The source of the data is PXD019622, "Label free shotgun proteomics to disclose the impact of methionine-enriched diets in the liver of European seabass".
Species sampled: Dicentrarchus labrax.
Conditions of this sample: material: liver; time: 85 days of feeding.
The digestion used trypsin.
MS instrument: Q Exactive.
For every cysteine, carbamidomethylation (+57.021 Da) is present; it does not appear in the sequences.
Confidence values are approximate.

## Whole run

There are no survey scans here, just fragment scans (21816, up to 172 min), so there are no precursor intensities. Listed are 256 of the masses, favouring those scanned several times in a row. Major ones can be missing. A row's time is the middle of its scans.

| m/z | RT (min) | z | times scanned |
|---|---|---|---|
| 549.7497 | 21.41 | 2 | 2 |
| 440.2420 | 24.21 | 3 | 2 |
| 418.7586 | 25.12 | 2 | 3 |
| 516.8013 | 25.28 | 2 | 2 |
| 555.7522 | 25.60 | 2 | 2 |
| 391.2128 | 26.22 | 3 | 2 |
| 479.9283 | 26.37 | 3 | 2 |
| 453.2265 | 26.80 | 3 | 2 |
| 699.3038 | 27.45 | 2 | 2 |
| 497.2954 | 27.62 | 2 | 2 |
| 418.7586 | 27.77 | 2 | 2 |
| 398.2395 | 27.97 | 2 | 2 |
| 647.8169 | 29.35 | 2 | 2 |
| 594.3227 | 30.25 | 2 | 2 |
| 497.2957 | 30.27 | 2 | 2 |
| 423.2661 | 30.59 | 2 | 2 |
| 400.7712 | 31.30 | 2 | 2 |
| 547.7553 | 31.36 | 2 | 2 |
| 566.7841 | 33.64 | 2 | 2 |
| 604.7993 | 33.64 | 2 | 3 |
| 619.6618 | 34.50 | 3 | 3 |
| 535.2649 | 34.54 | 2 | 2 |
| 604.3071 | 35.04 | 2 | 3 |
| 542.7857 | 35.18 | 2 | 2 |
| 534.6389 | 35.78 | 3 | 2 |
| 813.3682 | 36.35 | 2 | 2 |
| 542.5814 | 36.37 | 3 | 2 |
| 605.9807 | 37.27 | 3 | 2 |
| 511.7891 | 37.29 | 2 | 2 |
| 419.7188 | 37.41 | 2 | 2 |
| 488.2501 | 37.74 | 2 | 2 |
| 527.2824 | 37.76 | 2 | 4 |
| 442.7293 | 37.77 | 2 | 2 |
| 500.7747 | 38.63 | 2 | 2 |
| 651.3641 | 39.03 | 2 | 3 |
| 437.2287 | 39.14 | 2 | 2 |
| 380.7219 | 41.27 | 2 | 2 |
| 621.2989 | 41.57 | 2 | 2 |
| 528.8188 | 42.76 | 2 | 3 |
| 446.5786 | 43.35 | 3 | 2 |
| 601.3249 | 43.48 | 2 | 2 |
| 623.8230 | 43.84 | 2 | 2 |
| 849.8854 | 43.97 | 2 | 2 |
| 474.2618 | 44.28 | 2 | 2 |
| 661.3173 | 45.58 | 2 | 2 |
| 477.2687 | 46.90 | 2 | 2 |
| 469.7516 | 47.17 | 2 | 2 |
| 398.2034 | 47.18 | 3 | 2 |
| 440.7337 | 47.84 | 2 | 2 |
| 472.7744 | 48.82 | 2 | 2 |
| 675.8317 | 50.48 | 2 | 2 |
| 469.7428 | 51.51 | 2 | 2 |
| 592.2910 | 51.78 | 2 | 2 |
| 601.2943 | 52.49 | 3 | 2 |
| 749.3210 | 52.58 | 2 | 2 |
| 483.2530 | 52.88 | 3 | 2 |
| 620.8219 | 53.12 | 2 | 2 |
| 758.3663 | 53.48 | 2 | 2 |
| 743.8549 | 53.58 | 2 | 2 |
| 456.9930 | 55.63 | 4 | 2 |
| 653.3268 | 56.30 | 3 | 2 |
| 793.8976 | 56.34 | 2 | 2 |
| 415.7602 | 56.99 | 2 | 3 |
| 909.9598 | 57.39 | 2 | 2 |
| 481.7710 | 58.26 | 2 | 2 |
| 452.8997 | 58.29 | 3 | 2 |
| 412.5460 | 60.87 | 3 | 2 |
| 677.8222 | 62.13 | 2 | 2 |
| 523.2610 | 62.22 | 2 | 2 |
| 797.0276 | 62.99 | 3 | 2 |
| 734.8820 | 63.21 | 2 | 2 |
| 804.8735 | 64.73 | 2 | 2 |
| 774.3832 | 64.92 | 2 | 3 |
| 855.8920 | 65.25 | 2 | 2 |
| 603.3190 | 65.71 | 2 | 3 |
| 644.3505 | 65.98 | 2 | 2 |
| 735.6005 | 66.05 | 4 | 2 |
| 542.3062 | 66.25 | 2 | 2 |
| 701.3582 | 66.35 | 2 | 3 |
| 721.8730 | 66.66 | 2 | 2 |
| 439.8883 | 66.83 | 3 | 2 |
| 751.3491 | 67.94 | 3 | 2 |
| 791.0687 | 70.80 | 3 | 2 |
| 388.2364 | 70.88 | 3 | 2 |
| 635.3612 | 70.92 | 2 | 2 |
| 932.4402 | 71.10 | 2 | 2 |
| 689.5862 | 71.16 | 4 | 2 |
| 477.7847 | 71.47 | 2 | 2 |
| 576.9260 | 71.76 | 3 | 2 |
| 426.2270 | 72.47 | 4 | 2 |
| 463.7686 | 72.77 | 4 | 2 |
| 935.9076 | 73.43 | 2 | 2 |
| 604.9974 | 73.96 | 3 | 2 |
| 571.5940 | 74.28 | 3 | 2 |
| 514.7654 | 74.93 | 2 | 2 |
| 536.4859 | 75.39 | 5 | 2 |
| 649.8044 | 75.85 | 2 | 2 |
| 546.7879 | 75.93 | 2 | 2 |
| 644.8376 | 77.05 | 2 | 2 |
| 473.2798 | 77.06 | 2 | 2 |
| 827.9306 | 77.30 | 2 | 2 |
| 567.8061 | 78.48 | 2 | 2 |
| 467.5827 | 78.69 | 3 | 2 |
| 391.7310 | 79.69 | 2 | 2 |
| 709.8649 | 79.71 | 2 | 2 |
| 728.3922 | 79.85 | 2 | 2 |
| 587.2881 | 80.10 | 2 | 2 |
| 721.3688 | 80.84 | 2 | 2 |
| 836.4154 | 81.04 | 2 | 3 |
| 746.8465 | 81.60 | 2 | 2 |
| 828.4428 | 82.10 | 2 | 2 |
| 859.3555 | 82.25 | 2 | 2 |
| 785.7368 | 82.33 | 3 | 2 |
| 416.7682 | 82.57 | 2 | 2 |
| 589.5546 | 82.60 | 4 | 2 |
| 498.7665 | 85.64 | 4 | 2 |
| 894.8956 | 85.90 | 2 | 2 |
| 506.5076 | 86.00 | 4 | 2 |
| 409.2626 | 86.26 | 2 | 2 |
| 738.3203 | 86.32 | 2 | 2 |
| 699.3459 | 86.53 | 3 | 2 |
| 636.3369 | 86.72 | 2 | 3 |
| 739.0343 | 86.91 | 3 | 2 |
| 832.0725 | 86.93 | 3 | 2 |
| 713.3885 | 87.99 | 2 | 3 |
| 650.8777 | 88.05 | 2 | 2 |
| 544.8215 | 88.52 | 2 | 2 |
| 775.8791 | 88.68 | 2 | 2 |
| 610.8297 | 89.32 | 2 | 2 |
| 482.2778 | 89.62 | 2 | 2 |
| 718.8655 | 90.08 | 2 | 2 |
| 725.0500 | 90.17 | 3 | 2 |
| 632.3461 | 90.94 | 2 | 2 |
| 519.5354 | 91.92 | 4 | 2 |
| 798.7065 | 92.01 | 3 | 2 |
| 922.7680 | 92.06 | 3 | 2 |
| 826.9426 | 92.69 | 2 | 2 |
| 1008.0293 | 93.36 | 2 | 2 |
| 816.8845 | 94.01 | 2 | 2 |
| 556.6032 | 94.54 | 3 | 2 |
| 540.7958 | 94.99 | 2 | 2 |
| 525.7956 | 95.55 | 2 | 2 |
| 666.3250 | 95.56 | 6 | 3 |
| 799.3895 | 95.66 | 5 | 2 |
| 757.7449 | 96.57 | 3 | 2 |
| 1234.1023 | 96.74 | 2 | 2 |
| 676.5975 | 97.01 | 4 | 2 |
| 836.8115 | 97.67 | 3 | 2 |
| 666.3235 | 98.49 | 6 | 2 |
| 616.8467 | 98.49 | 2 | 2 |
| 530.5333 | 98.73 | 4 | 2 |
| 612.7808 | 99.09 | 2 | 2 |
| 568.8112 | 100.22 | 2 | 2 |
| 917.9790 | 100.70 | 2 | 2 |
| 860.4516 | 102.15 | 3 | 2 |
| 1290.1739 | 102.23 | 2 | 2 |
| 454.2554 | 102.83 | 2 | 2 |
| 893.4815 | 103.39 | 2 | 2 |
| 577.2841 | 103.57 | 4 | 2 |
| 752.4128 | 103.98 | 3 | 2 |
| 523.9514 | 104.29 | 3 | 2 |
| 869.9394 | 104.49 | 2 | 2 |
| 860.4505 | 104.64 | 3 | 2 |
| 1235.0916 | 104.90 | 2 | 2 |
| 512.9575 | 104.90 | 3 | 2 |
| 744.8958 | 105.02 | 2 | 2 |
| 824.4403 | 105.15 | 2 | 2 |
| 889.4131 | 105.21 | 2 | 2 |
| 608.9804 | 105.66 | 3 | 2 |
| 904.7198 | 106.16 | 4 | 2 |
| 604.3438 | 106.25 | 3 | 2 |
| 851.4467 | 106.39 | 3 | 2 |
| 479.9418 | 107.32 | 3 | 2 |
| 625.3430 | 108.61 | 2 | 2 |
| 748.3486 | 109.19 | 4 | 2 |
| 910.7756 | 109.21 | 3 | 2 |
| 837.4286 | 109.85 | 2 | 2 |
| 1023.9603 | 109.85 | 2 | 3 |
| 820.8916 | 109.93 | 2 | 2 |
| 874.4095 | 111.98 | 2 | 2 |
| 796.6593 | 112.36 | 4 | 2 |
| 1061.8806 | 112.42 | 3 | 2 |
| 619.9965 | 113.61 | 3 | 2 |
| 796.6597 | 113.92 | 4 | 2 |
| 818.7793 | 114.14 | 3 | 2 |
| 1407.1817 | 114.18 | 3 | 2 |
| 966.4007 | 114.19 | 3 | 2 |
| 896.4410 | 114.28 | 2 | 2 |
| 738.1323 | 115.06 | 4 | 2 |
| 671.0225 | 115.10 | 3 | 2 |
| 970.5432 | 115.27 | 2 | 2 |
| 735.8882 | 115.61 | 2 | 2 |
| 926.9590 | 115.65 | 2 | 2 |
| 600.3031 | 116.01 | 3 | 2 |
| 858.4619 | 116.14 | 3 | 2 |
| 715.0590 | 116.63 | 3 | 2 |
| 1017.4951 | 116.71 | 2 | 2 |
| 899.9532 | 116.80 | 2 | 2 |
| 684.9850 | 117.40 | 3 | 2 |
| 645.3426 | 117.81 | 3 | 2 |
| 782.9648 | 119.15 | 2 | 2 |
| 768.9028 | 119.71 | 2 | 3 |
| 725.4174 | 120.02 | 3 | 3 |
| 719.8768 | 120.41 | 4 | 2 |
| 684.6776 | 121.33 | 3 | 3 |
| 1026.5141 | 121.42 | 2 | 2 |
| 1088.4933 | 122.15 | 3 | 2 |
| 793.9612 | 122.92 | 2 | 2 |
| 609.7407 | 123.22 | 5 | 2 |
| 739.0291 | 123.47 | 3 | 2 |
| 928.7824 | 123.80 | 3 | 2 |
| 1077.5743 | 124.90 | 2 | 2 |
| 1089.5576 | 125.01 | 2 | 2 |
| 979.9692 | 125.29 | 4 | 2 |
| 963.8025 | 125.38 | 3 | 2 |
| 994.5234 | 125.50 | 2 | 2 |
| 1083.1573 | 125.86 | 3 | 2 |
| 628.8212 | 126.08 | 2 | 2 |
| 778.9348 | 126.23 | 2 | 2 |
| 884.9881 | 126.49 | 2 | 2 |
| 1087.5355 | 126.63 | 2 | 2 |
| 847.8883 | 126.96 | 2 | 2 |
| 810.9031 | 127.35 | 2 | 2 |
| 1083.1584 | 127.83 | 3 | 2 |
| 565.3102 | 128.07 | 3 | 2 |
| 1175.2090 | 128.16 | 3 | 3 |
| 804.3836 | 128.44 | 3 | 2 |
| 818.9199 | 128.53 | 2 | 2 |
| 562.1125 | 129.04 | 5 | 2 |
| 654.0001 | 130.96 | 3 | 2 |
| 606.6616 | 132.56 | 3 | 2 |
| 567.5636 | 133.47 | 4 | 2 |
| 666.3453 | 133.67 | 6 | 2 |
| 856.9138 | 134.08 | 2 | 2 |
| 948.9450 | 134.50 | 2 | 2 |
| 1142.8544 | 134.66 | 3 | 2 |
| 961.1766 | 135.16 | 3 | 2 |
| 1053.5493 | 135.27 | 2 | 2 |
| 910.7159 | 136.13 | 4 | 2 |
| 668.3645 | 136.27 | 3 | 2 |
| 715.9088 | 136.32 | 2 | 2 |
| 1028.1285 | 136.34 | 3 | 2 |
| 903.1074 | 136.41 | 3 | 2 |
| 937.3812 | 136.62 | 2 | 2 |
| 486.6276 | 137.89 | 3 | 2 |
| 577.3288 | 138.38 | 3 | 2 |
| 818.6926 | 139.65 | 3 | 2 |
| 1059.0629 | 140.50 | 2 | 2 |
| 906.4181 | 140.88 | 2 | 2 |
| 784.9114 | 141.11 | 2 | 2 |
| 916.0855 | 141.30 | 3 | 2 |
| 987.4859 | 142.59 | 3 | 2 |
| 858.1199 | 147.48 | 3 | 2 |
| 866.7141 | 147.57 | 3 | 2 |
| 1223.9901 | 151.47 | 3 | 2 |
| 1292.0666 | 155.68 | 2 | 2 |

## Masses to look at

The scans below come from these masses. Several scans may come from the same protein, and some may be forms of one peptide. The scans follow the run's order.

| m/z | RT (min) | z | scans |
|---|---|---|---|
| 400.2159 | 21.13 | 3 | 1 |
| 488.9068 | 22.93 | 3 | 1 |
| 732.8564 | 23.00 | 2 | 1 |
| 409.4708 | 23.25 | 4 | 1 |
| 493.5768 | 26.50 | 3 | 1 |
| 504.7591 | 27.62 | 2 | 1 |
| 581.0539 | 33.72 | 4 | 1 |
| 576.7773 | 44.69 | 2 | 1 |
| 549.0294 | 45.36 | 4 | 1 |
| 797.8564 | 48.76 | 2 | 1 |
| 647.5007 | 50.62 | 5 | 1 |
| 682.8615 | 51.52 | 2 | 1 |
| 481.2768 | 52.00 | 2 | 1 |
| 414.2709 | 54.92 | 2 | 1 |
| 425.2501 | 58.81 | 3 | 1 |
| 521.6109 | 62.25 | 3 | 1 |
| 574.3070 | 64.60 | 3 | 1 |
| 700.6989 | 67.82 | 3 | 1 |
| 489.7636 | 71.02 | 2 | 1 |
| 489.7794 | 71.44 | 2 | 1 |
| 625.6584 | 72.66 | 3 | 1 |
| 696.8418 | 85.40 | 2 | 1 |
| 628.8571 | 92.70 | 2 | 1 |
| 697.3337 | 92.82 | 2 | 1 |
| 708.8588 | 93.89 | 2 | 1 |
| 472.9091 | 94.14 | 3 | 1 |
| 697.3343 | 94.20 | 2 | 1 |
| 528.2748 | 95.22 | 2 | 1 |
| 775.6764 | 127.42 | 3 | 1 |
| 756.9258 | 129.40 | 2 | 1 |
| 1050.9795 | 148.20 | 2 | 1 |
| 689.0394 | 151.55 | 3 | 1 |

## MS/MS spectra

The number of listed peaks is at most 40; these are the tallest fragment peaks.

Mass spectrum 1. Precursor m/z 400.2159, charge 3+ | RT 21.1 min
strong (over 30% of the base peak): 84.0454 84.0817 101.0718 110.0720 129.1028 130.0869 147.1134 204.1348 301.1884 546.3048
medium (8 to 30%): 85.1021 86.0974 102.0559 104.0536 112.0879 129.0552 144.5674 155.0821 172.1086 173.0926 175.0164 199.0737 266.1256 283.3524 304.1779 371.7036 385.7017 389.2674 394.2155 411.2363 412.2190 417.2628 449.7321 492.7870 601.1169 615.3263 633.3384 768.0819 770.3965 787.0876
Assigned peaks: 84.0454 = imm(E-H2O); 84.0817 = imm(K-NH3); 86.0974 = imm(L/I); 101.0718 = imm(Q); 102.0559 = imm(E); 110.0720 = imm(H); 112.0879 = imm(R-NH3); 129.1028 = y1-H2O; 130.0869 = y1-NH3; 147.1134 = y1; 155.0821 = int(PG); 204.1348 = y2; 266.1256 = int(HQ); 301.1884 = y3; 304.1779 = b2; 385.7017 = b6++; 389.2674 = a3; 394.2155 = prec-H2O+++; 411.2363 = y4-H2O; 412.2190 = y4-NH3; 417.2628 = b3; 449.7321 = b7++; 546.3048 = b4; 615.3263 = b5-H2O; 633.3384 = b5; 770.3965 = b6
Proposed sequence: RFLESHQPGK
Certainty: confident

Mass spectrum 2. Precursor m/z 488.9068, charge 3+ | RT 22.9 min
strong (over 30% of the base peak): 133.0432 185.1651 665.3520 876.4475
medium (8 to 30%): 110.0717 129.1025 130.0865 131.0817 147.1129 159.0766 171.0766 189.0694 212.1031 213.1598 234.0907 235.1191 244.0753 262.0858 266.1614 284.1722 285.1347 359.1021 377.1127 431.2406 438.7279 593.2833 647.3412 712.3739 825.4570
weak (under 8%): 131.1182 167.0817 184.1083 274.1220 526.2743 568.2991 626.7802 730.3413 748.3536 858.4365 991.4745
Assigned peaks: 110.0717 = imm(H); 129.1025 = y1-H2O; 130.0865 = y1-NH3; 133.0432 = imm(C(cam)); 147.1129 = y1; 184.1083 = int(PN-CO); 185.1651 = a2; 212.1031 = int(PN); 213.1598 = b2; 234.0907 = int(CT-CO); 235.1191 = int(PH); 244.0753 = int(CT-H2O); 262.0858 = int(CT); 266.1614 = y2-H2O; 274.1220 = int(IC); 284.1722 = y2; 285.1347 = int(HF); 359.1021 = int(CTD-H2O); 377.1127 = int(CTD); 431.2406 = y3; 438.7279 = y7++; 568.2991 = y4; 593.2833 = int(PNPHF); 626.7802 = y10++; 665.3520 = y5; 730.3413 = int(PNPHFH); 876.4475 = y7; 991.4745 = y8
Proposed sequence: VICTDPNPHFHK
Certainty: confident

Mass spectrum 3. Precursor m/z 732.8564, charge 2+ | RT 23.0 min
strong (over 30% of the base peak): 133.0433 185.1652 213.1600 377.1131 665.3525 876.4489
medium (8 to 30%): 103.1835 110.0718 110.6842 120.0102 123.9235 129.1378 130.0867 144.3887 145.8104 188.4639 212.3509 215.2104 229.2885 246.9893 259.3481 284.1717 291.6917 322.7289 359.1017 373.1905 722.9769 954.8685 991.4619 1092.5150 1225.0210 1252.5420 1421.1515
Same neutral mass as scan 2, in a different charge state and at about the same time. The peaks in common include that scan's b2, y2, y5 and y7.
Assigned peaks: 110.0718 = imm(H); 130.0867 = y1-NH3; 133.0433 = imm(C(cam)); 185.1652 = a2; 213.1600 = b2; 284.1717 = y2; 359.1017 = int(CTD-H2O); 373.1905 = b3; 377.1131 = int(CTD); 665.3525 = y5; 876.4489 = y7; 1092.5150 = y9; 1252.5420 = y10
Proposed sequence: VICTDPNPHFHK
Certainty: confident

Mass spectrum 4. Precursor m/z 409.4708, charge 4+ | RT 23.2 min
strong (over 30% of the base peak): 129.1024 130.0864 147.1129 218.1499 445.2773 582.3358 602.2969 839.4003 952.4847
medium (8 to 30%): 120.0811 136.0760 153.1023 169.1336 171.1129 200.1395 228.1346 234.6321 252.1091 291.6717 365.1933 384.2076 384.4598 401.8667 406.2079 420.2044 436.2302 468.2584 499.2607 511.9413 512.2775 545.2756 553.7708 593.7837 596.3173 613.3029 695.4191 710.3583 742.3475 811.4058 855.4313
Assigned peaks: 129.1024 = y1-H2O; 130.0864 = y1-NH3; 147.1129 = y1; 171.1129 = a2; 200.1395 = y2-H2O; 218.1499 = y2; 291.6717 = y5++; 365.1933 = int(LHN); 384.2076 = y13++++; 384.4598 = y13++++ isotope; 406.2079 = b7++; 436.2302 = int(HNLA); 445.2773 = y4; 468.2584 = int(PVRD); 499.2607 = int(VRDQ); 511.9413 = y13+++; 512.2775 = y13+++ isotope; 582.3358 = y5; 596.3173 = int(PVRDQ); 695.4191 = y6; 710.3583 = int(PVRDQN); 811.4058 = b7
Proposed sequence: TPVRDQNELHNLAK
Certainty: confident

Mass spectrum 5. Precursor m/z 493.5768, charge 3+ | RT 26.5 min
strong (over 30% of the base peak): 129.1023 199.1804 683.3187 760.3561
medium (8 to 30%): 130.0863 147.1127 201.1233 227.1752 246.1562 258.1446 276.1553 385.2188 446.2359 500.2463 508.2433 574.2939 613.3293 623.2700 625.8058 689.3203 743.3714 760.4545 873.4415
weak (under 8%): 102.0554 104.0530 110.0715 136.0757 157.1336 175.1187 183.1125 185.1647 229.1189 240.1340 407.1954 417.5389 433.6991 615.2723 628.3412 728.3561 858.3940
Assigned peaks: 102.0554 = imm(E); 104.0530 = imm(M); 129.1023 = y1-H2O; 130.0863 = y1-NH3; 147.1127 = y1; 201.1233 = a2; 229.1189 = b2; 258.1446 = y2-H2O; 276.1553 = y2; 385.2188 = int(DLR); 407.1954 = y3; 417.5389 = y10+++; 433.6991 = y7++; 500.2463 = int(DLRD); 508.2433 = y4; 613.3293 = b5; 623.2700 = y5; 625.8058 = y10++; 683.3187 = y11++; 728.3561 = b6
Proposed sequence: LDLRDDKDTMEK
Certainty: confident
Likely co-fragmented peptide: LLADQAEAR (2+, m/z 493.77): 175.1187 = y1; 227.1752 = b2; 246.1562 = y2; 446.2359 = y4; 574.2939 = y5; 689.3203 = y6; 760.3561 = y7; 873.4415 = y8

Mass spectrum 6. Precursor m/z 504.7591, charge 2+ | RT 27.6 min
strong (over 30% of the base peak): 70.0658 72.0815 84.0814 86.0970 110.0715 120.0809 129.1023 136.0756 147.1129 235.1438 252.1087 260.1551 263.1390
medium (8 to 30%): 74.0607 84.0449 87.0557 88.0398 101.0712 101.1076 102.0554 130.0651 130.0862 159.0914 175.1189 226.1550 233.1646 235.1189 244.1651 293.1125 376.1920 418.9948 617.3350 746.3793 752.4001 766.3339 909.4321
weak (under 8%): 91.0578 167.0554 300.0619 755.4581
Assigned peaks: 72.0815 = imm(V); 84.0449 = imm(E-H2O); 86.0970 = imm(L/I); 87.0557 = imm(N); 101.0712 = imm(Q); 102.0554 = imm(E); 136.0756 = imm(Y); 175.1189 = y1; 235.1438 = a2; 263.1390 = b2; 293.1125 = int(YE); 376.1920 = y3; 617.3350 = y5; 746.3793 = y6
Proposed sequence: VYELQSNR
Certainty: confident

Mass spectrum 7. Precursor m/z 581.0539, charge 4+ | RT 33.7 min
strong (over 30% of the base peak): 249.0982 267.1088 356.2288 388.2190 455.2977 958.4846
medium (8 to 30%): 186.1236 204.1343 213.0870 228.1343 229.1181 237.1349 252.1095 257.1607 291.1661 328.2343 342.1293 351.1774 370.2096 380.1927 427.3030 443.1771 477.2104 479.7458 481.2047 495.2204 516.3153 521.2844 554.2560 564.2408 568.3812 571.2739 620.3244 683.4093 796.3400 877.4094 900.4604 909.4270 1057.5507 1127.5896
Assigned peaks: 186.1236 = b2; 204.1343 = y2; 213.0870 = int(PD); 228.1343 = int(IN); 229.1181 = int(ID); 237.1349 = int(HV); 252.1095 = int(NH); 257.1607 = b3; 291.1661 = y3; 328.2343 = a4; 342.1293 = int(PDE); 351.1774 = int(NHV); 356.2288 = b4; 370.2096 = y4-H2O; 388.2190 = y4; 427.3030 = a5; 443.1771 = int(PDET); 455.2977 = b5; 479.7458 = y9++; 516.3153 = y5; 568.3812 = b6; 571.2739 = int(PDETK); 683.4093 = b7; 877.4094 = y16++; 900.4604 = b9; 958.4846 = y9; 1057.5507 = y10; 1127.5896 = b11
Proposed sequence: KGAVVIDCGINHVPDETKPSGK
Certainty: confident

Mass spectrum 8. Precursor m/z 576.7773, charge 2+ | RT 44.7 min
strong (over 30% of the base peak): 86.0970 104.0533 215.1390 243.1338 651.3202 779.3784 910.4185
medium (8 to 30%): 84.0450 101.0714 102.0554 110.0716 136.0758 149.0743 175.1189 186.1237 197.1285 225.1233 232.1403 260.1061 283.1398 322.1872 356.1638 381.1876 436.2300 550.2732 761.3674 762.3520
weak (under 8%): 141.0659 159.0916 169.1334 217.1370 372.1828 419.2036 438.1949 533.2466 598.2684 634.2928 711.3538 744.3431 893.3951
Assigned peaks: 84.0450 = imm(E-H2O); 86.0970 = imm(L/I); 101.0714 = imm(Q); 102.0554 = a1; 104.0533 = imm(M); 175.1189 = y1; 215.1390 = a2; 225.1233 = b2-H2O; 243.1338 = b2; 260.1061 = int(MQ); 322.1872 = y2; 356.1638 = b3-H2O; 381.1876 = y6-H2O++; 419.2036 = y3-NH3; 436.2300 = y3; 533.2466 = y4-NH3; 550.2732 = y4; 634.2928 = y5-NH3; 651.3202 = y5; 761.3674 = y6-H2O; 762.3520 = y6-NH3; 779.3784 = y6; 893.3951 = y7-NH3; 910.4185 = y7
Proposed sequence: ELMQTNNFR
Certainty: confident

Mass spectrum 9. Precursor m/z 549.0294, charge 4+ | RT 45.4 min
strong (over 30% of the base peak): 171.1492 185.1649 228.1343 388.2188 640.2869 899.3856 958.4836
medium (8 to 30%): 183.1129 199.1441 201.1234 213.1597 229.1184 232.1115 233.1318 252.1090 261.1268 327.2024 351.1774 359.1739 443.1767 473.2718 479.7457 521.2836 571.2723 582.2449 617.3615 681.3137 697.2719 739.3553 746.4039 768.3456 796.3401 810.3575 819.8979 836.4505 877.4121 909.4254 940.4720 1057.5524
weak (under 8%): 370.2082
Compared with scan 7, the neutral mass is about 128.10 Da lighter. Recurring here: scan 7's y4, y9, y9++, y10 and y16++. Moved by the same mass: scan 7's b4 to 228.1343 (b3 here), b5 to 327.2024 (b4 here).
Assigned peaks: 228.1343 = b3; 327.2024 = b4; 351.1774 = int(NHV); 370.2082 = y4-H2O; 388.2188 = y4; 443.1767 = int(PDET); 479.7457 = y9++; 571.2723 = int(PDETK); 617.3615 = y6; 746.4039 = y7; 819.8979 = y15++; 877.4121 = y16++; 940.4720 = y9-H2O; 958.4836 = y9; 1057.5524 = y10
Proposed sequence: GAVVIDCGINHVPDETKPSGK
Certainty: fairly confident
Likely co-fragmented peptide: VVCVGMNYR (2+, m/z 549.26): 199.1441 = b2; 359.1739 = b3; 640.2869 = y5; 739.3553 = y6; 899.3856 = y7

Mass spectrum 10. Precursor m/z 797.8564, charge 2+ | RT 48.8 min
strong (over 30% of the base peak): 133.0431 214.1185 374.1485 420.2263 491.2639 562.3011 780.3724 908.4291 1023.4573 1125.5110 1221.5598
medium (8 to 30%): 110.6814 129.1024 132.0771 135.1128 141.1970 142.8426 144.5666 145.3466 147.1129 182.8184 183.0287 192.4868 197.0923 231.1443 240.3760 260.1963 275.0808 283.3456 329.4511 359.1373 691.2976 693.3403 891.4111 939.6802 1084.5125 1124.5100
Assigned peaks: 129.1024 = y1-H2O; 133.0431 = imm(C(cam)); 147.1129 = y1; 197.0923 = b2-NH3; 214.1185 = b2; 260.1963 = y2; 275.0808 = int(NC); 359.1373 = int(CPT); 374.1485 = b3; 420.2263 = y3; 491.2639 = y4; 562.3011 = y5; 691.2976 = y12++; 693.3403 = y6; 780.3724 = y7; 891.4111 = y8-NH3; 908.4291 = y8; 1023.4573 = y9; 1124.5100 = y10; 1125.5110 = y10 isotope; 1221.5598 = y11
Proposed sequence: VNCPTDQSMAACLK
Certainty: confident

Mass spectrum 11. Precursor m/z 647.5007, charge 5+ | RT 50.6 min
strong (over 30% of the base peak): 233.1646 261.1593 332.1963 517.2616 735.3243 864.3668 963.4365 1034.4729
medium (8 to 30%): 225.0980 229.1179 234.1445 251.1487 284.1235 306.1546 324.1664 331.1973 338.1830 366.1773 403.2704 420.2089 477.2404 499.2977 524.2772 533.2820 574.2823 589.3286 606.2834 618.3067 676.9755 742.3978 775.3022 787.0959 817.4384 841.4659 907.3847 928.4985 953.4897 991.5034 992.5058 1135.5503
Assigned peaks: 234.1445 = y2; 284.1235 = int(PGE); 306.1546 = b3-H2O; 324.1664 = b3; 338.1830 = int(SHI); 366.1773 = int(HEV); 420.2089 = y4; 477.2404 = b13+++; 517.2616 = y5; 574.2823 = b16+++; 618.3067 = y6; 907.3847 = y8
Proposed sequence: VSHITFAHEVGHNFGSPHDSGIECTPGESK
Certainty: fairly confident

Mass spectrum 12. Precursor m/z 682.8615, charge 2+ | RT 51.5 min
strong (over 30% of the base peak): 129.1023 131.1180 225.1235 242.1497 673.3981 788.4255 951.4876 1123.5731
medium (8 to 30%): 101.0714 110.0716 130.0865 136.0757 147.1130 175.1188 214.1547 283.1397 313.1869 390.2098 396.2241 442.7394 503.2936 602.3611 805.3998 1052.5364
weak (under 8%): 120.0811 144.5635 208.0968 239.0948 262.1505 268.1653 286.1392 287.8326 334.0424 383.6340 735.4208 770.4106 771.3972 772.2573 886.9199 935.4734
Assigned peaks: 101.0714 = imm(Q); 136.0757 = imm(Y); 175.1188 = y1; 214.1547 = a2; 225.1235 = b2-NH3; 242.1497 = b2; 262.1505 = y2; 286.1392 = int(N(deam)AV); 313.1869 = b3; 390.2098 = y3; 396.2241 = b4-H2O; 503.2936 = y4; 602.3611 = y5; 673.3981 = y6; 770.4106 = y7-H2O; 771.3972 = y7-NH3; 788.4255 = y7; 951.4876 = y8; 1052.5364 = y9; 1123.5731 = y10
Proposed sequence: LQATYN(deam)AVIQSR
Certainty: confident

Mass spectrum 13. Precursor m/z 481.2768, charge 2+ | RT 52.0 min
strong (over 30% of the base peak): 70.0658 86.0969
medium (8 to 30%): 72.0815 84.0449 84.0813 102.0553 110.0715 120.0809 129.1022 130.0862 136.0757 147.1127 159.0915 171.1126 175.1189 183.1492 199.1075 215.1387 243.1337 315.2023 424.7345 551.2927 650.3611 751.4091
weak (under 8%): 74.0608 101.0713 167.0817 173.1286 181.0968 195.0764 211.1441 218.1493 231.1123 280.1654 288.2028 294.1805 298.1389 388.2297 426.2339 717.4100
Assigned peaks: 70.0658 = imm(P); 72.0815 = imm(V); 74.0608 = imm(T); 86.0969 = imm(L/I); 136.0757 = imm(Y); 171.1126 = int(PT-CO); 175.1189 = y1; 181.0968 = int(PT-H2O); 183.1492 = a2; 199.1075 = int(PT); 211.1441 = b2; 294.1805 = b3-H2O; 388.2297 = y3; 424.7345 = y7++; 551.2927 = y4; 650.3611 = y5; 751.4091 = y6
Proposed sequence: LPTVYNVR
Certainty: confident

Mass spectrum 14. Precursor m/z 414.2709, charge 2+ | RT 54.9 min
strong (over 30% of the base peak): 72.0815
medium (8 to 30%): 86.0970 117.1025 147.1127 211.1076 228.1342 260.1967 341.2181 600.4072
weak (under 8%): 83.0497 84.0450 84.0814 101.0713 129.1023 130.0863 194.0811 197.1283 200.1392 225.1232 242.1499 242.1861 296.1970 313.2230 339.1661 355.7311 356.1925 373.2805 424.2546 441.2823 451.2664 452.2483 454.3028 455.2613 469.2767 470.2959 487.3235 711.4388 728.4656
Assigned peaks: 72.0815 = imm(V); 84.0450 = imm(Q-NH3); 84.0814 = imm(K-NH3); 86.0970 = imm(L/I); 101.0713 = imm(Q); 129.1023 = y1-H2O; 130.0863 = y1-NH3; 147.1127 = y1; 200.1392 = a2; 211.1076 = b2-NH3; 228.1342 = b2; 242.1499 = int(QL); 242.1861 = y2-H2O; 260.1967 = y2; 313.2230 = a3; 341.2181 = b3; 356.1925 = int(QLN); 373.2805 = y3; 454.3028 = int(LNII); 455.2613 = b4; 469.2767 = int(QLNI); 470.2959 = y4-NH3; 487.3235 = y4; 600.4072 = y5; 711.4388 = y6-NH3; 728.4656 = y6
Proposed sequence: VQLNIIK
Certainty: confident

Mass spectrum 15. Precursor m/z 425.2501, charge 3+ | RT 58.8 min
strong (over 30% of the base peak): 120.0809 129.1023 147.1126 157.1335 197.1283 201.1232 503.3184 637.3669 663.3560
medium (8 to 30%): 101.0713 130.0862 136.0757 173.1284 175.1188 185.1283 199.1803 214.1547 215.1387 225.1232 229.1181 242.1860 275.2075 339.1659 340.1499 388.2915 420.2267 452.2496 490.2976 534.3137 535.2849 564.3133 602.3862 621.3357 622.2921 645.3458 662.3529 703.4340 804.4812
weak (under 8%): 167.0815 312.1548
Assigned peaks: 101.0713 = a1; 129.1023 = y1-H2O; 130.0862 = y1-NH3; 147.1126 = y1; 214.1547 = a2; 225.1232 = b2-NH3; 275.2075 = y2; 339.1659 = b3-H2O; 340.1499 = b3-NH3; 388.2915 = y3; 452.2496 = b4-H2O; 503.3184 = y4; 564.3133 = b10++; 602.3862 = y5; 637.3669 = prec++; 703.4340 = y6; 804.4812 = y7
Proposed sequence: QLDLTTVDLKK
Certainty: confident

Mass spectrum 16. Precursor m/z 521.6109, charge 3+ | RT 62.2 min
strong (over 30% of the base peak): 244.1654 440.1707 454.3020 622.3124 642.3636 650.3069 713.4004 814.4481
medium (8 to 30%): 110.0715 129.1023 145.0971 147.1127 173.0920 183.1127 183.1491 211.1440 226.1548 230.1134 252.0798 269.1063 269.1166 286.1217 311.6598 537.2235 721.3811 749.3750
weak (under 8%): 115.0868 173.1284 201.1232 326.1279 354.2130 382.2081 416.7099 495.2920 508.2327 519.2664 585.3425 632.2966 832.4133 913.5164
Assigned peaks: 110.0715 = imm(H); 129.1023 = y1-H2O; 145.0971 = int(TA-CO); 147.1127 = y1; 173.0920 = int(TA); 173.1284 = int(VT-CO); 183.1127 = int(VT-H2O); 183.1491 = int(PI-CO); 201.1232 = int(VT); 211.1440 = int(PI); 226.1548 = y2-H2O; 230.1134 = int(TAG); 244.1654 = y2; 269.1063 = b2; 269.1166 = b6++; 286.1217 = int(GMP); 326.1279 = b3; 416.7099 = b9-H2O++; 440.1707 = b5; 454.3020 = y4; 537.2235 = b6; 585.3425 = y5; 622.3124 = a7; 632.2966 = b7-H2O; 642.3636 = y6; 650.3069 = b7; 713.4004 = y7; 721.3811 = a8; 749.3750 = b8; 814.4481 = y8; 832.4133 = b9-H2O; 913.5164 = y9
Proposed sequence: MHGGGPIVTAGMPLPK
Certainty: confident

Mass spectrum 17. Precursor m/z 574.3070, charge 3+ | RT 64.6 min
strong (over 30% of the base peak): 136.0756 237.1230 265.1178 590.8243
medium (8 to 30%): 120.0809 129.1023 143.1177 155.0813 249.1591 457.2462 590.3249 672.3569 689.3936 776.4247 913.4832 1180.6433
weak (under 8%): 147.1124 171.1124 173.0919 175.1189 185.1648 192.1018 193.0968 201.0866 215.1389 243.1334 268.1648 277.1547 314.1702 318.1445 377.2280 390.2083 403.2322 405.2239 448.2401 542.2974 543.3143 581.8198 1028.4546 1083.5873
Assigned peaks: 136.0756 = imm(Y); 143.1177 = int(GI-CO); 155.0813 = int(PG); 171.1124 = int(GI); 175.1189 = y1; 237.1230 = a2; 249.1591 = int(YI-CO); 265.1178 = b2; 268.1648 = int(PGI); 277.1547 = int(YI); 318.1445 = int(YPG); 390.2083 = y4; 405.2239 = int(PGIH); 448.2401 = y9-H2O++; 457.2462 = y9++; 542.2974 = y11++; 581.8198 = y12-H2O++; 590.3249 = y6; 590.8243 = y12++; 672.3569 = y13++; 689.3936 = y7; 776.4247 = y8; 913.4832 = y9; 1083.5873 = y11; 1180.6433 = y12
Proposed sequence: TYIYPGIHSVTVGGTR
Certainty: confident

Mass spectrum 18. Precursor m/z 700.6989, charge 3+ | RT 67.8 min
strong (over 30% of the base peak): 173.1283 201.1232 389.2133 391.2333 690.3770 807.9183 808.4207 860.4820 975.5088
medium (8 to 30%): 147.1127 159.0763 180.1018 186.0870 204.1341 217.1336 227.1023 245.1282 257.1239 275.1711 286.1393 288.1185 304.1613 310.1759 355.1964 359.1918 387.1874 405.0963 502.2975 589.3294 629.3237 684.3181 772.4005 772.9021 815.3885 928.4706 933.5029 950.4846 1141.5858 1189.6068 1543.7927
Assigned peaks: 147.1127 = y1; 173.1283 = a2; 186.0870 = int(NA); 201.1232 = b2; 204.1341 = y2; 227.1023 = int(PE); 275.1711 = y3; 286.1393 = int(N(deam)AV); 288.1185 = int(TN(deam)A); 355.1964 = int(PEK); 359.1918 = a4; 387.1874 = b4; 389.2133 = y4; 502.2975 = y5; 589.3294 = y6; 684.3181 = int(PEKDVD); 690.3770 = y7; 772.4005 = y15++; 772.9021 = y15++ isotope; 807.9183 = y16++; 808.4207 = y16++ isotope; 860.4820 = y9; 950.4846 = y19++; 975.5088 = y10; 1189.6068 = y12; 1543.7927 = y15
Proposed sequence: VTN(deam)AVAPEKDVDGLTSINAGK
Certainty: confident

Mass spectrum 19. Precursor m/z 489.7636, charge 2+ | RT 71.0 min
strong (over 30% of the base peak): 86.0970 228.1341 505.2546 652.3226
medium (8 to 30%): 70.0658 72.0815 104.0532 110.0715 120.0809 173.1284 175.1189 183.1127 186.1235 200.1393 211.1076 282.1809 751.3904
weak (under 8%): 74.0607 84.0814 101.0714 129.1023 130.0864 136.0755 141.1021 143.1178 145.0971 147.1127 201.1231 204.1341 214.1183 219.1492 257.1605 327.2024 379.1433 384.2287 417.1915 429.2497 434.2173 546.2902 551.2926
Assigned peaks: 72.0815 = imm(V); 86.0970 = imm(L/I); 120.0809 = imm(F); 175.1189 = y1; 186.1235 = int(NV-CO); 200.1393 = a2; 211.1076 = b2-NH3; 214.1183 = int(NV); 228.1341 = b2; 257.1605 = y2-NH3; 327.2024 = b3; 379.1433 = int(FAC); 417.1915 = y3-NH3; 434.2173 = y3; 505.2546 = y4; 652.3226 = y5; 751.3904 = y6
Proposed sequence: LNVFACVR
Certainty: confident

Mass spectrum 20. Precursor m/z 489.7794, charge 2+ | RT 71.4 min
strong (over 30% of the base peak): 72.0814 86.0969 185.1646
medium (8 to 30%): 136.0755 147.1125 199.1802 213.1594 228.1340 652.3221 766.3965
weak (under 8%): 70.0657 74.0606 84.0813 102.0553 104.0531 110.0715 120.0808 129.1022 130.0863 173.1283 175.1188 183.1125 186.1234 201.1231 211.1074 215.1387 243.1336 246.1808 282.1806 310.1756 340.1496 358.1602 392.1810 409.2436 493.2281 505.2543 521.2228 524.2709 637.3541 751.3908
Assigned peaks: 72.0814 = imm(V); 84.0813 = imm(K-NH3); 86.0969 = imm(L/I); 102.0553 = imm(E); 129.1022 = y1-H2O; 130.0863 = y1-NH3; 136.0755 = imm(Y); 147.1125 = y1; 185.1646 = a2; 213.1594 = b2; 215.1387 = int(LE-CO); 243.1336 = int(LE); 246.1808 = y2; 310.1756 = y5-H2O++; 340.1496 = int(ELD-H2O); 358.1602 = int(ELD); 392.1810 = int(LDY); 409.2436 = y3; 521.2228 = int(ELDY); 524.2709 = y4; 637.3541 = y5; 766.3965 = y6
Proposed sequence: VLELDYVK
Certainty: confident

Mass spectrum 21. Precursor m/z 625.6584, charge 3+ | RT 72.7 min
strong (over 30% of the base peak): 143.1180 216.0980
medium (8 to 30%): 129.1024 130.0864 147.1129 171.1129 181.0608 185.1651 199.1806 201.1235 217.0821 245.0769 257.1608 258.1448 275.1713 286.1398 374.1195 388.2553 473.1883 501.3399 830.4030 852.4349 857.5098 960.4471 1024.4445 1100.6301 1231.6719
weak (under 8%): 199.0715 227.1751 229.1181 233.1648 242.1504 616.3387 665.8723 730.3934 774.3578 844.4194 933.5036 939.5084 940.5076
Assigned peaks: 129.1024 = y1-H2O; 130.0864 = y1-NH3; 143.1180 = a2; 147.1129 = y1; 171.1129 = b2; 199.1806 = int(IL-CO); 201.1235 = int(EV-CO); 217.0821 = int(DE-CO); 227.1751 = int(IL); 229.1181 = int(EV); 242.1504 = int(QI); 245.0769 = int(DE); 257.1608 = y2-H2O; 258.1448 = a3; 275.1713 = y2; 286.1398 = b3; 374.1195 = int(DEE); 388.2553 = y3; 473.1883 = int(VDEE); 501.3399 = y4; 616.3387 = y10++; 665.8723 = y11++; 730.3934 = y12++; 852.4349 = y14++; 857.5098 = y7; 1100.6301 = y9; 1231.6719 = y10
Proposed sequence: AVDEEVMDKDQILLQK selected as M+1
Certainty: confident

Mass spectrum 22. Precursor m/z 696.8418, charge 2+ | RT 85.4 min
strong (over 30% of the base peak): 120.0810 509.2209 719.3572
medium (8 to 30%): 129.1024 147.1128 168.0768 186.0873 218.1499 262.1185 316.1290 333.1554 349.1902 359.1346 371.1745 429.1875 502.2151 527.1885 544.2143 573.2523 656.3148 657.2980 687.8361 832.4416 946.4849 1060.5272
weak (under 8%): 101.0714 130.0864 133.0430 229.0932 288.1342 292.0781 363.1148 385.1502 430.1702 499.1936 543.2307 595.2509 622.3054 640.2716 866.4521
Assigned peaks: 101.0714 = a1; 120.0810 = imm(F); 129.1024 = y1-H2O; 130.0864 = y1-NH3; 133.0430 = imm(C(cam)); 147.1128 = y1; 168.0768 = b2-H2O; 186.0873 = b2; 218.1499 = y2; 229.0932 = int(NN); 262.1185 = int(FN); 292.0781 = int(CM); 316.1290 = b3-NH3; 333.1554 = b3; 349.1902 = y3; 363.1148 = int(CMA); 371.1745 = int(PIC); 429.1875 = b4-H2O; 430.1702 = b4-NH3; 502.2151 = int(PICM); 509.2209 = y4; 543.2307 = b5-H2O; 544.2143 = b5-NH3; 573.2523 = int(PICMA); 622.3054 = y5; 656.3148 = b6-H2O; 657.2980 = b6-NH3; 687.8361 = prec-H2O++; 719.3572 = y6; 832.4416 = y7; 866.4521 = b8-H2O; 946.4849 = y8; 1060.5272 = y9
Proposed sequence: QGFNNLPICMAK
Certainty: confident

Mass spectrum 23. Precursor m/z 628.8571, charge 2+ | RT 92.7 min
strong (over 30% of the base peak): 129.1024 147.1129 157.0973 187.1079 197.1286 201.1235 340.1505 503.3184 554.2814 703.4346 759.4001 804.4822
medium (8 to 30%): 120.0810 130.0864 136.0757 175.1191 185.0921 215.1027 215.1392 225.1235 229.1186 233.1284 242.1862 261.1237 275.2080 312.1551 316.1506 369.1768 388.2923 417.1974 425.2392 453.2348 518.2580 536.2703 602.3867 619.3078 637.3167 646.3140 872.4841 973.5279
Relative to scan 15, this peptide measures about 17.03 Da lighter. The peaks in common include scan 15's y1, y2, y3, y4, y5, y6 and y7.
Assigned peaks: 129.1024 = y1-H2O; 130.0864 = y1-NH3; 147.1129 = y1; 187.1079 = int(VD-CO); 197.1286 = a2; 201.1235 = int(TV); 215.1027 = int(VD); 215.1392 = int(LT); 225.1235 = b2; 229.1186 = int(LD); 242.1862 = int(LK); 275.2080 = y2; 312.1551 = a3; 316.1506 = int(TVD); 340.1505 = b3; 388.2923 = y3; 417.1974 = int(TTVD); 425.2392 = a4; 453.2348 = b4; 503.3184 = y4; 536.2703 = b5-H2O; 554.2814 = b5; 602.3867 = y5; 637.3167 = b6-H2O; 703.4346 = y6; 804.4822 = y7
Proposed sequence: (pyro)-QLDLTTVDLKK
Certainty: confident

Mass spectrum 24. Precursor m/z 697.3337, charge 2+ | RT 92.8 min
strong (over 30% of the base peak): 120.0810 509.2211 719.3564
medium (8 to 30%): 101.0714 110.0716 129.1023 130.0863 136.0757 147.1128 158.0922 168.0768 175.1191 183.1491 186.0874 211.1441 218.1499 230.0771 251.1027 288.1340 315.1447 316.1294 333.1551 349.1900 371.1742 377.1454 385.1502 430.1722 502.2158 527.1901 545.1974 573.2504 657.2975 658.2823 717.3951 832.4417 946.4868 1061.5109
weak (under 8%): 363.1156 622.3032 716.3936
Against scan 22, the neutral mass is about 0.98 Da heavier. Shared peaks include scan 22's y1, y2, y3, y4, y5, y6, y7 and y8. Shifted by that mass: that scan's y9 to 1061.5109.
Assigned peaks: 101.0714 = a1; 120.0810 = imm(F); 129.1023 = y1-H2O; 130.0863 = y1-NH3; 147.1128 = y1; 158.0922 = a2; 168.0768 = b2-H2O; 183.1491 = int(LP-CO); 186.0874 = b2; 211.1441 = int(LP); 218.1499 = y2; 230.0771 = int(N(deam)N); 315.1447 = b3-H2O; 316.1294 = b3-NH3; 333.1551 = b3; 349.1900 = y3; 363.1156 = int(CMA); 371.1742 = int(PIC); 377.1454 = int(FN(deam)N); 430.1722 = b4-H2O; 502.2158 = int(PICM); 509.2211 = y4; 545.1974 = b5-NH3; 573.2504 = int(PICMA); 622.3032 = y5; 657.2975 = b6-H2O; 658.2823 = b6-NH3; 719.3564 = y6; 832.4417 = y7; 946.4868 = y8; 1061.5109 = y9
Proposed sequence: QGFN(deam)NLPICMAK
Certainty: fairly confident
Runners-up: QGFNN(deam)LPICMAK (doubtful)
The site of the modification is ambiguous.

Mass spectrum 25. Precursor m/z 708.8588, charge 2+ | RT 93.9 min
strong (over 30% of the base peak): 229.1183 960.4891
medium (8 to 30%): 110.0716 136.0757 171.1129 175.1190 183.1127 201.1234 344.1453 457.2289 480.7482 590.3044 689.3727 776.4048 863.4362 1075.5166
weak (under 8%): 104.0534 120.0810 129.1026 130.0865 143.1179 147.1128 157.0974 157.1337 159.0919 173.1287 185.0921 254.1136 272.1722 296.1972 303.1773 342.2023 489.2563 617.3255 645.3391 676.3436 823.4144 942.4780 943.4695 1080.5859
Assigned peaks: 157.0974 = int(PS-CO); 159.0919 = imm(W); 175.1190 = y1; 185.0921 = int(PS); 201.1234 = a2; 229.1183 = b2; 303.1773 = y2; 342.2023 = b3; 344.1453 = int(DID); 457.2289 = b4; 480.7482 = y8++; 489.2563 = y3; 590.3044 = y4; 689.3727 = y5; 776.4048 = y6; 863.4362 = y7; 942.4780 = y8-H2O; 943.4695 = y8-NH3; 960.4891 = y8; 1075.5166 = y9
Proposed sequence: LDIDPSSVTWQR
Certainty: confident

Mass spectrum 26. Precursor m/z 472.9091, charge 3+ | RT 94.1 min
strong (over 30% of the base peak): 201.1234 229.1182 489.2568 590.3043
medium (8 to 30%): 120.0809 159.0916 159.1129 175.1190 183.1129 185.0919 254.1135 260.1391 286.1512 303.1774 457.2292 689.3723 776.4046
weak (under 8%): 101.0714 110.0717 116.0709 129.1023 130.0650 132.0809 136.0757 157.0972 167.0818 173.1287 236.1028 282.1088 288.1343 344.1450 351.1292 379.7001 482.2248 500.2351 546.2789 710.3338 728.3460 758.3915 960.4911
The same neutral mass as scan 25, in a different charge state and at about the same time. Recurring here: that scan's b4, y1, y2, y3, y4, y5, y6 and y8.
Assigned peaks: 101.0714 = imm(Q); 157.0972 = int(PS-CO); 159.0916 = imm(W); 167.0818 = int(PS-H2O); 175.1190 = y1; 185.0919 = int(PS); 201.1234 = a2; 229.1182 = b2; 260.1391 = int(TW-CO); 286.1512 = y2-NH3; 288.1343 = int(TW); 303.1774 = y2; 344.1450 = int(DID); 379.7001 = y6-H2O++; 457.2292 = b4; 489.2568 = y3; 590.3043 = y4; 689.3723 = y5; 710.3338 = b7-H2O; 728.3460 = b7; 758.3915 = y6-H2O; 776.4046 = y6; 960.4911 = y8
Proposed sequence: LDIDPSSVTWQR
Certainty: confident

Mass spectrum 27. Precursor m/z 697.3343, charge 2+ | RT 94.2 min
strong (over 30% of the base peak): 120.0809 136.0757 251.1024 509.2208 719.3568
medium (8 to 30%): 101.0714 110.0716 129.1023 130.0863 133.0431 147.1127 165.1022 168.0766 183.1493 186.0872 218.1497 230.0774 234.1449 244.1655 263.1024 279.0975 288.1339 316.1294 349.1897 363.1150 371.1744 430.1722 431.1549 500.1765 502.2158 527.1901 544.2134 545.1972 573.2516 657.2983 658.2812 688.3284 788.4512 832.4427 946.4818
The same precursor as scan 24. Recurring here: that scan's b2, y1, y2, y3, y4, y6, y7 and y8.
Assigned peaks: 101.0714 = a1; 120.0809 = imm(F); 129.1023 = y1-H2O; 130.0863 = y1-NH3; 133.0431 = imm(C(cam)); 147.1127 = y1; 168.0766 = b2-H2O; 186.0872 = b2; 218.1497 = y2; 230.0774 = int(N(deam)N); 263.1024 = int(FN(deam)); 316.1294 = b3-NH3; 349.1897 = y3; 363.1150 = int(CMA); 371.1744 = int(PIC); 430.1722 = b4-H2O; 431.1549 = b4-NH3; 502.2158 = int(PICM); 509.2208 = y4; 544.2134 = b5-H2O; 545.1972 = b5-NH3; 573.2516 = int(PICMA); 657.2983 = b6-H2O; 658.2812 = b6-NH3; 688.3284 = prec-H2O++; 719.3568 = y6; 832.4427 = y7; 946.4818 = y8
Proposed sequence: QGFN(deam)NLPICMAK
Certainty: fairly confident

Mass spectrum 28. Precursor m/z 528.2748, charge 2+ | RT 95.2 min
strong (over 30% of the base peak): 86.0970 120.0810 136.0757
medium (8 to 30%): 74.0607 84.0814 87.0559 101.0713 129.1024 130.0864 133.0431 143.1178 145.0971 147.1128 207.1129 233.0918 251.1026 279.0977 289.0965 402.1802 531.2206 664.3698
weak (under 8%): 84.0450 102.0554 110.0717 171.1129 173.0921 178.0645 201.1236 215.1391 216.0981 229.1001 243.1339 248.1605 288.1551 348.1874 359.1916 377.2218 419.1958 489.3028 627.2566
Assigned peaks: 84.0814 = imm(K-NH3); 86.0970 = imm(L/I); 129.1024 = y1-H2O; 130.0864 = y1-NH3; 136.0757 = imm(Y); 147.1128 = y1; 251.1026 = a2; 279.0977 = b2; 288.1551 = int(ISS); 377.2218 = y3; 419.1958 = int(SSLM); 664.3698 = y6
Proposed sequence: YDISSLMVK
Certainty: confident

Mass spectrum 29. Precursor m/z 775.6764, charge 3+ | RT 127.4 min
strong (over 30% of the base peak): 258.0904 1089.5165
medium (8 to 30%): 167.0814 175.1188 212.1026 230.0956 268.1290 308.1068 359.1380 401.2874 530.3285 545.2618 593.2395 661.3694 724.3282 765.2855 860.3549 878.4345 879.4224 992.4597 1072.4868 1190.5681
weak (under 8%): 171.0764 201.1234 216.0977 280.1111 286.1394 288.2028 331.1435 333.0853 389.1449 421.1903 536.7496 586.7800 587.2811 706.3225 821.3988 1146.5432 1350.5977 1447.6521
Assigned peaks: 175.1188 = y1; 212.1026 = int(PN); 230.0956 = int(PC-CO); 258.0904 = int(PC); 268.1290 = b3-H2O; 280.1111 = int(CF-CO); 286.1394 = b3; 288.2028 = y2; 308.1068 = int(CF); 333.0853 = int(GDC); 359.1380 = int(PCT); 401.2874 = y3; 421.1903 = int(CFL); 530.3285 = y4; 536.7496 = y9-NH3++; 545.2618 = y9++; 586.7800 = y10-H2O++; 587.2811 = y10-H2O++ isotope; 661.3694 = y5; 724.3282 = y12++; 765.2855 = b7; 821.3988 = y6; 860.3549 = b8-H2O; 992.4597 = y8; 1072.4868 = y9-NH3; 1089.5165 = y9; 1190.5681 = y10; 1350.5977 = y11; 1447.6521 = y12
Proposed sequence: GDLGDCFLPCTPNGCMELIR
Certainty: confident

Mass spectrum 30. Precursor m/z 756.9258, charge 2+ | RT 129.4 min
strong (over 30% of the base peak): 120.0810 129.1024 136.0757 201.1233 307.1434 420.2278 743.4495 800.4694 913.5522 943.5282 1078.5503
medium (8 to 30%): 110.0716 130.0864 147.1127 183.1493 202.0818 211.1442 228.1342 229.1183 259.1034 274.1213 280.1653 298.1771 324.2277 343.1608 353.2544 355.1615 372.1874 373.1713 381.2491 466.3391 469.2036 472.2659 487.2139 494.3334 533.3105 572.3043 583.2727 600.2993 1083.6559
Assigned peaks: 129.1024 = y1-H2O; 130.0864 = y1-NH3; 147.1127 = y1; 183.1493 = int(PL-CO); 201.1233 = a2; 202.0818 = int(NS); 211.1442 = int(PL); 228.1342 = int(IN); 229.1183 = b2; 259.1034 = int(NSG); 274.1213 = int(IC); 307.1434 = y2; 324.2277 = int(PLI); 343.1608 = b3; 372.1874 = int(INSG); 381.2491 = int(LIGP); 420.2278 = y3; 469.2036 = b5-H2O; 487.2139 = b5; 533.3105 = y4; 572.3043 = a6; 583.2727 = b6-NH3; 600.2993 = b6; 743.4495 = y6; 800.4694 = y7; 913.5522 = y8; 1083.6559 = y10
Proposed sequence: DINSGLIGPLIICK
Certainty: confident

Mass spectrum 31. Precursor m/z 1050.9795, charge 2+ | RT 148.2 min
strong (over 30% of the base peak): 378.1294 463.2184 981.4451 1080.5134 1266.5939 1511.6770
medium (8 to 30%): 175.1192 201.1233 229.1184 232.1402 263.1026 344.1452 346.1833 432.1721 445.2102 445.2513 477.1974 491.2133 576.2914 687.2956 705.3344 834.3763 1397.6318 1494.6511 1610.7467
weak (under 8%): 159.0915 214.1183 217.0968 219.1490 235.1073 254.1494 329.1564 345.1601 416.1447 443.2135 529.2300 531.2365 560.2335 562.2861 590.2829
Assigned peaks: 159.0915 = imm(W); 175.1192 = y1; 201.1233 = int(DI-CO); 214.1183 = int(VN); 229.1184 = int(DI); 232.1402 = y2; 235.1073 = a2; 263.1026 = b2; 329.1564 = y3-NH3; 344.1452 = int(DDI); 345.1601 = int(VNM); 346.1833 = y3; 378.1294 = b3; 432.1721 = int(NMW); 443.2135 = int(DDIV); 445.2513 = y4; 463.2184 = a4; 491.2133 = b4; 531.2365 = int(VNMW); 562.2861 = a5; 576.2914 = y5; 590.2829 = b5; 687.2956 = b6-NH3; 705.3344 = y6; 834.3763 = y7; 981.4451 = y8; 1080.5134 = y9; 1266.5939 = y10; 1397.6318 = y11; 1494.6511 = y12-NH3; 1511.6770 = y12; 1610.7467 = y13
Proposed sequence: FDDIVNMWVFEEMVNGR
Certainty: confident

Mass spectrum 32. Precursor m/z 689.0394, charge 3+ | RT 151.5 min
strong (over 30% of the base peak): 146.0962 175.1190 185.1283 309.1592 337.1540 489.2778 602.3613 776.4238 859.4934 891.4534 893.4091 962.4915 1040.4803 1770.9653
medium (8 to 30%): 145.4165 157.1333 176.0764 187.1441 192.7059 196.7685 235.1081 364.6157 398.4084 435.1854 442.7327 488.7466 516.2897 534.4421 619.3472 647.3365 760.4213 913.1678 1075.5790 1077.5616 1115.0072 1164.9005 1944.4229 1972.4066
Assigned peaks: 157.1333 = a2; 175.1190 = y1; 185.1283 = b2; 235.1081 = int(AY); 435.1854 = int(AAYE); 489.2778 = y4; 602.3613 = y5; 619.3472 = a6; 647.3365 = b6; 760.4213 = b7; 776.4238 = y7; 859.4934 = b8; 891.4534 = y8; 962.4915 = y9; 1075.5790 = y10
Proposed sequence: LAAYEVLVMLADSSLSNLR
Certainty: confident

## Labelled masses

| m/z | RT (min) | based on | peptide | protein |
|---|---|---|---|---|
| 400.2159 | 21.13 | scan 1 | RFLESHQPGK | C-1-tetrahydrofolate synthase, cytoplasmic (A0A8C4EMD1) |
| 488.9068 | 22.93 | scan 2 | VICTDPNPHFHK | Methyltransferase type 11 domain-containing protein (A0A8P4K567) |
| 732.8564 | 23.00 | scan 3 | VICTDPNPHFHK | Methyltransferase type 11 domain-containing protein (A0A8P4K567) |
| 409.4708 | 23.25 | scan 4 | TPVRDQNELHNLAK | cpa5 |
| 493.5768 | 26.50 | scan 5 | LDLRDDKDTMEK | rac1b |
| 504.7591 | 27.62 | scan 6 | VYELQSNR | EIF3L |
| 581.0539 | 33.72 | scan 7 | KGAVVIDCGINHVPDETKPSGK | C-1-tetrahydrofolate synthase, cytoplasmic (A0A8C4EMD1) |
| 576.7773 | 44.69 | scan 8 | ELMQTNNFR | Glycerol-3-phosphate dehydrogenase [NAD(+)] (A0A8C4IJD5) |
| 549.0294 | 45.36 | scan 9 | GAVVIDCGINHVPDETKPSGK | C-1-tetrahydrofolate synthase, cytoplasmic (A0A8C4EMD1) |
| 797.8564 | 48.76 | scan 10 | VNCPTDQSMAACLK | CEL |
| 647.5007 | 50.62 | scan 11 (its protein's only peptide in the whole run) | VSHITFAHEVGHNFGSPHDSGIECTPGESK | adam10a (rests on one peptide) |
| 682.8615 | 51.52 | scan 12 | LQATYN(deam)AVIQSR | C-type lectin domain-containing protein (A0A8C4ELJ4) |
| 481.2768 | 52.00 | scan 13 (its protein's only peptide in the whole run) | LPTVYNVR | Si:ch73-334d15.1 (A0A8C4ET90) (rests on one peptide) |
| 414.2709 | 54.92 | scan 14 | VQLNIIK | C-1-tetrahydrofolate synthase, cytoplasmic (A0A8C4EMD1) |
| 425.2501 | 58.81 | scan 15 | QLDLTTVDLKK | manf |
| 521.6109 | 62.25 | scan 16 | MHGGGPIVTAGMPLPK | C-1-tetrahydrofolate synthase, cytoplasmic (A0A8C4EMD1) |
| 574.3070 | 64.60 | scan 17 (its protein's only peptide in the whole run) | TYIYPGIHSVTVGGTR | ddo (rests on one peptide) |
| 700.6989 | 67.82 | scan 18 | VTN(deam)AVAPEKDVDGLTSINAGK | C-1-tetrahydrofolate synthase, cytoplasmic (A0A8C4EMD1) |
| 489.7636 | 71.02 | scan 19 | LNVFACVR | C-1-tetrahydrofolate synthase, cytoplasmic (A0A8C4EMD1) |
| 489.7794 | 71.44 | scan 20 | VLELDYVK | Protein phosphatase 2, regulatory subunit A, beta b (A0A8P4GND2) |
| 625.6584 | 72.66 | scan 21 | AVDEEVMDKDQILLQK selected as M+1 | Zgc:63587 (A0A8P4GD40) |
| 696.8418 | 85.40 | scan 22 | QGFNNLPICMAK | C-1-tetrahydrofolate synthase, cytoplasmic (A0A8C4EMD1) |
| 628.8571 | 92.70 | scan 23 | (pyro)-QLDLTTVDLKK | manf |
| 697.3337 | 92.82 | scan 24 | QGFN(deam)NLPICMAK (site uncertain) | C-1-tetrahydrofolate synthase, cytoplasmic (A0A8C4EMD1) |
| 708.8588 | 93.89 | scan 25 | LDIDPSSVTWQR | C-1-tetrahydrofolate synthase, cytoplasmic (A0A8C4EMD1) |
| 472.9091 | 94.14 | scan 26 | LDIDPSSVTWQR | C-1-tetrahydrofolate synthase, cytoplasmic (A0A8C4EMD1) |
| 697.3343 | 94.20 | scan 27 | QGFN(deam)NLPICMAK | C-1-tetrahydrofolate synthase, cytoplasmic (A0A8C4EMD1) |
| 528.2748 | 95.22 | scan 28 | YDISSLMVK | Endoplasmic reticulum-Golgi intermediate compartment protein (A0A8C4F303) |
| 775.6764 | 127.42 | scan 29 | GDLGDCFLPCTPNGCMELIR | C-1-tetrahydrofolate synthase, cytoplasmic (A0A8C4EMD1) |
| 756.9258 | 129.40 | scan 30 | DINSGLIGPLIICK | Hephaestin (A0A8C4EHH6) |
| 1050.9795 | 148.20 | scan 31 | FDDIVNMWVFEEMVNGR | Glycerol-3-phosphate dehydrogenase [NAD(+)] (A0A8C4IJD5) |
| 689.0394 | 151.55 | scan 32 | LAAYEVLVMLADSSLSNLR | usp24 |

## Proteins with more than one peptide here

- Scans 1, 7, 9, 14, 16, 18, 19, 22, 24, 25, 26, 27 and 29: 10 peptides of C-1-tetrahydrofolate synthase, cytoplasmic (A0A8C4EMD1). These scans cover residues 140-160, 164-183, 255-276, 319-328, 381-387, 429-436, 547-558, 732-747 and 881-892 of its 961 residues.
- Scans 8 and 31: 2 peptides of Glycerol-3-phosphate dehydrogenase [NAD(+)] (LOC127376786, A0A8C4IJD5). These scans cover residues 44-60 and 191-199 of its 362 residues.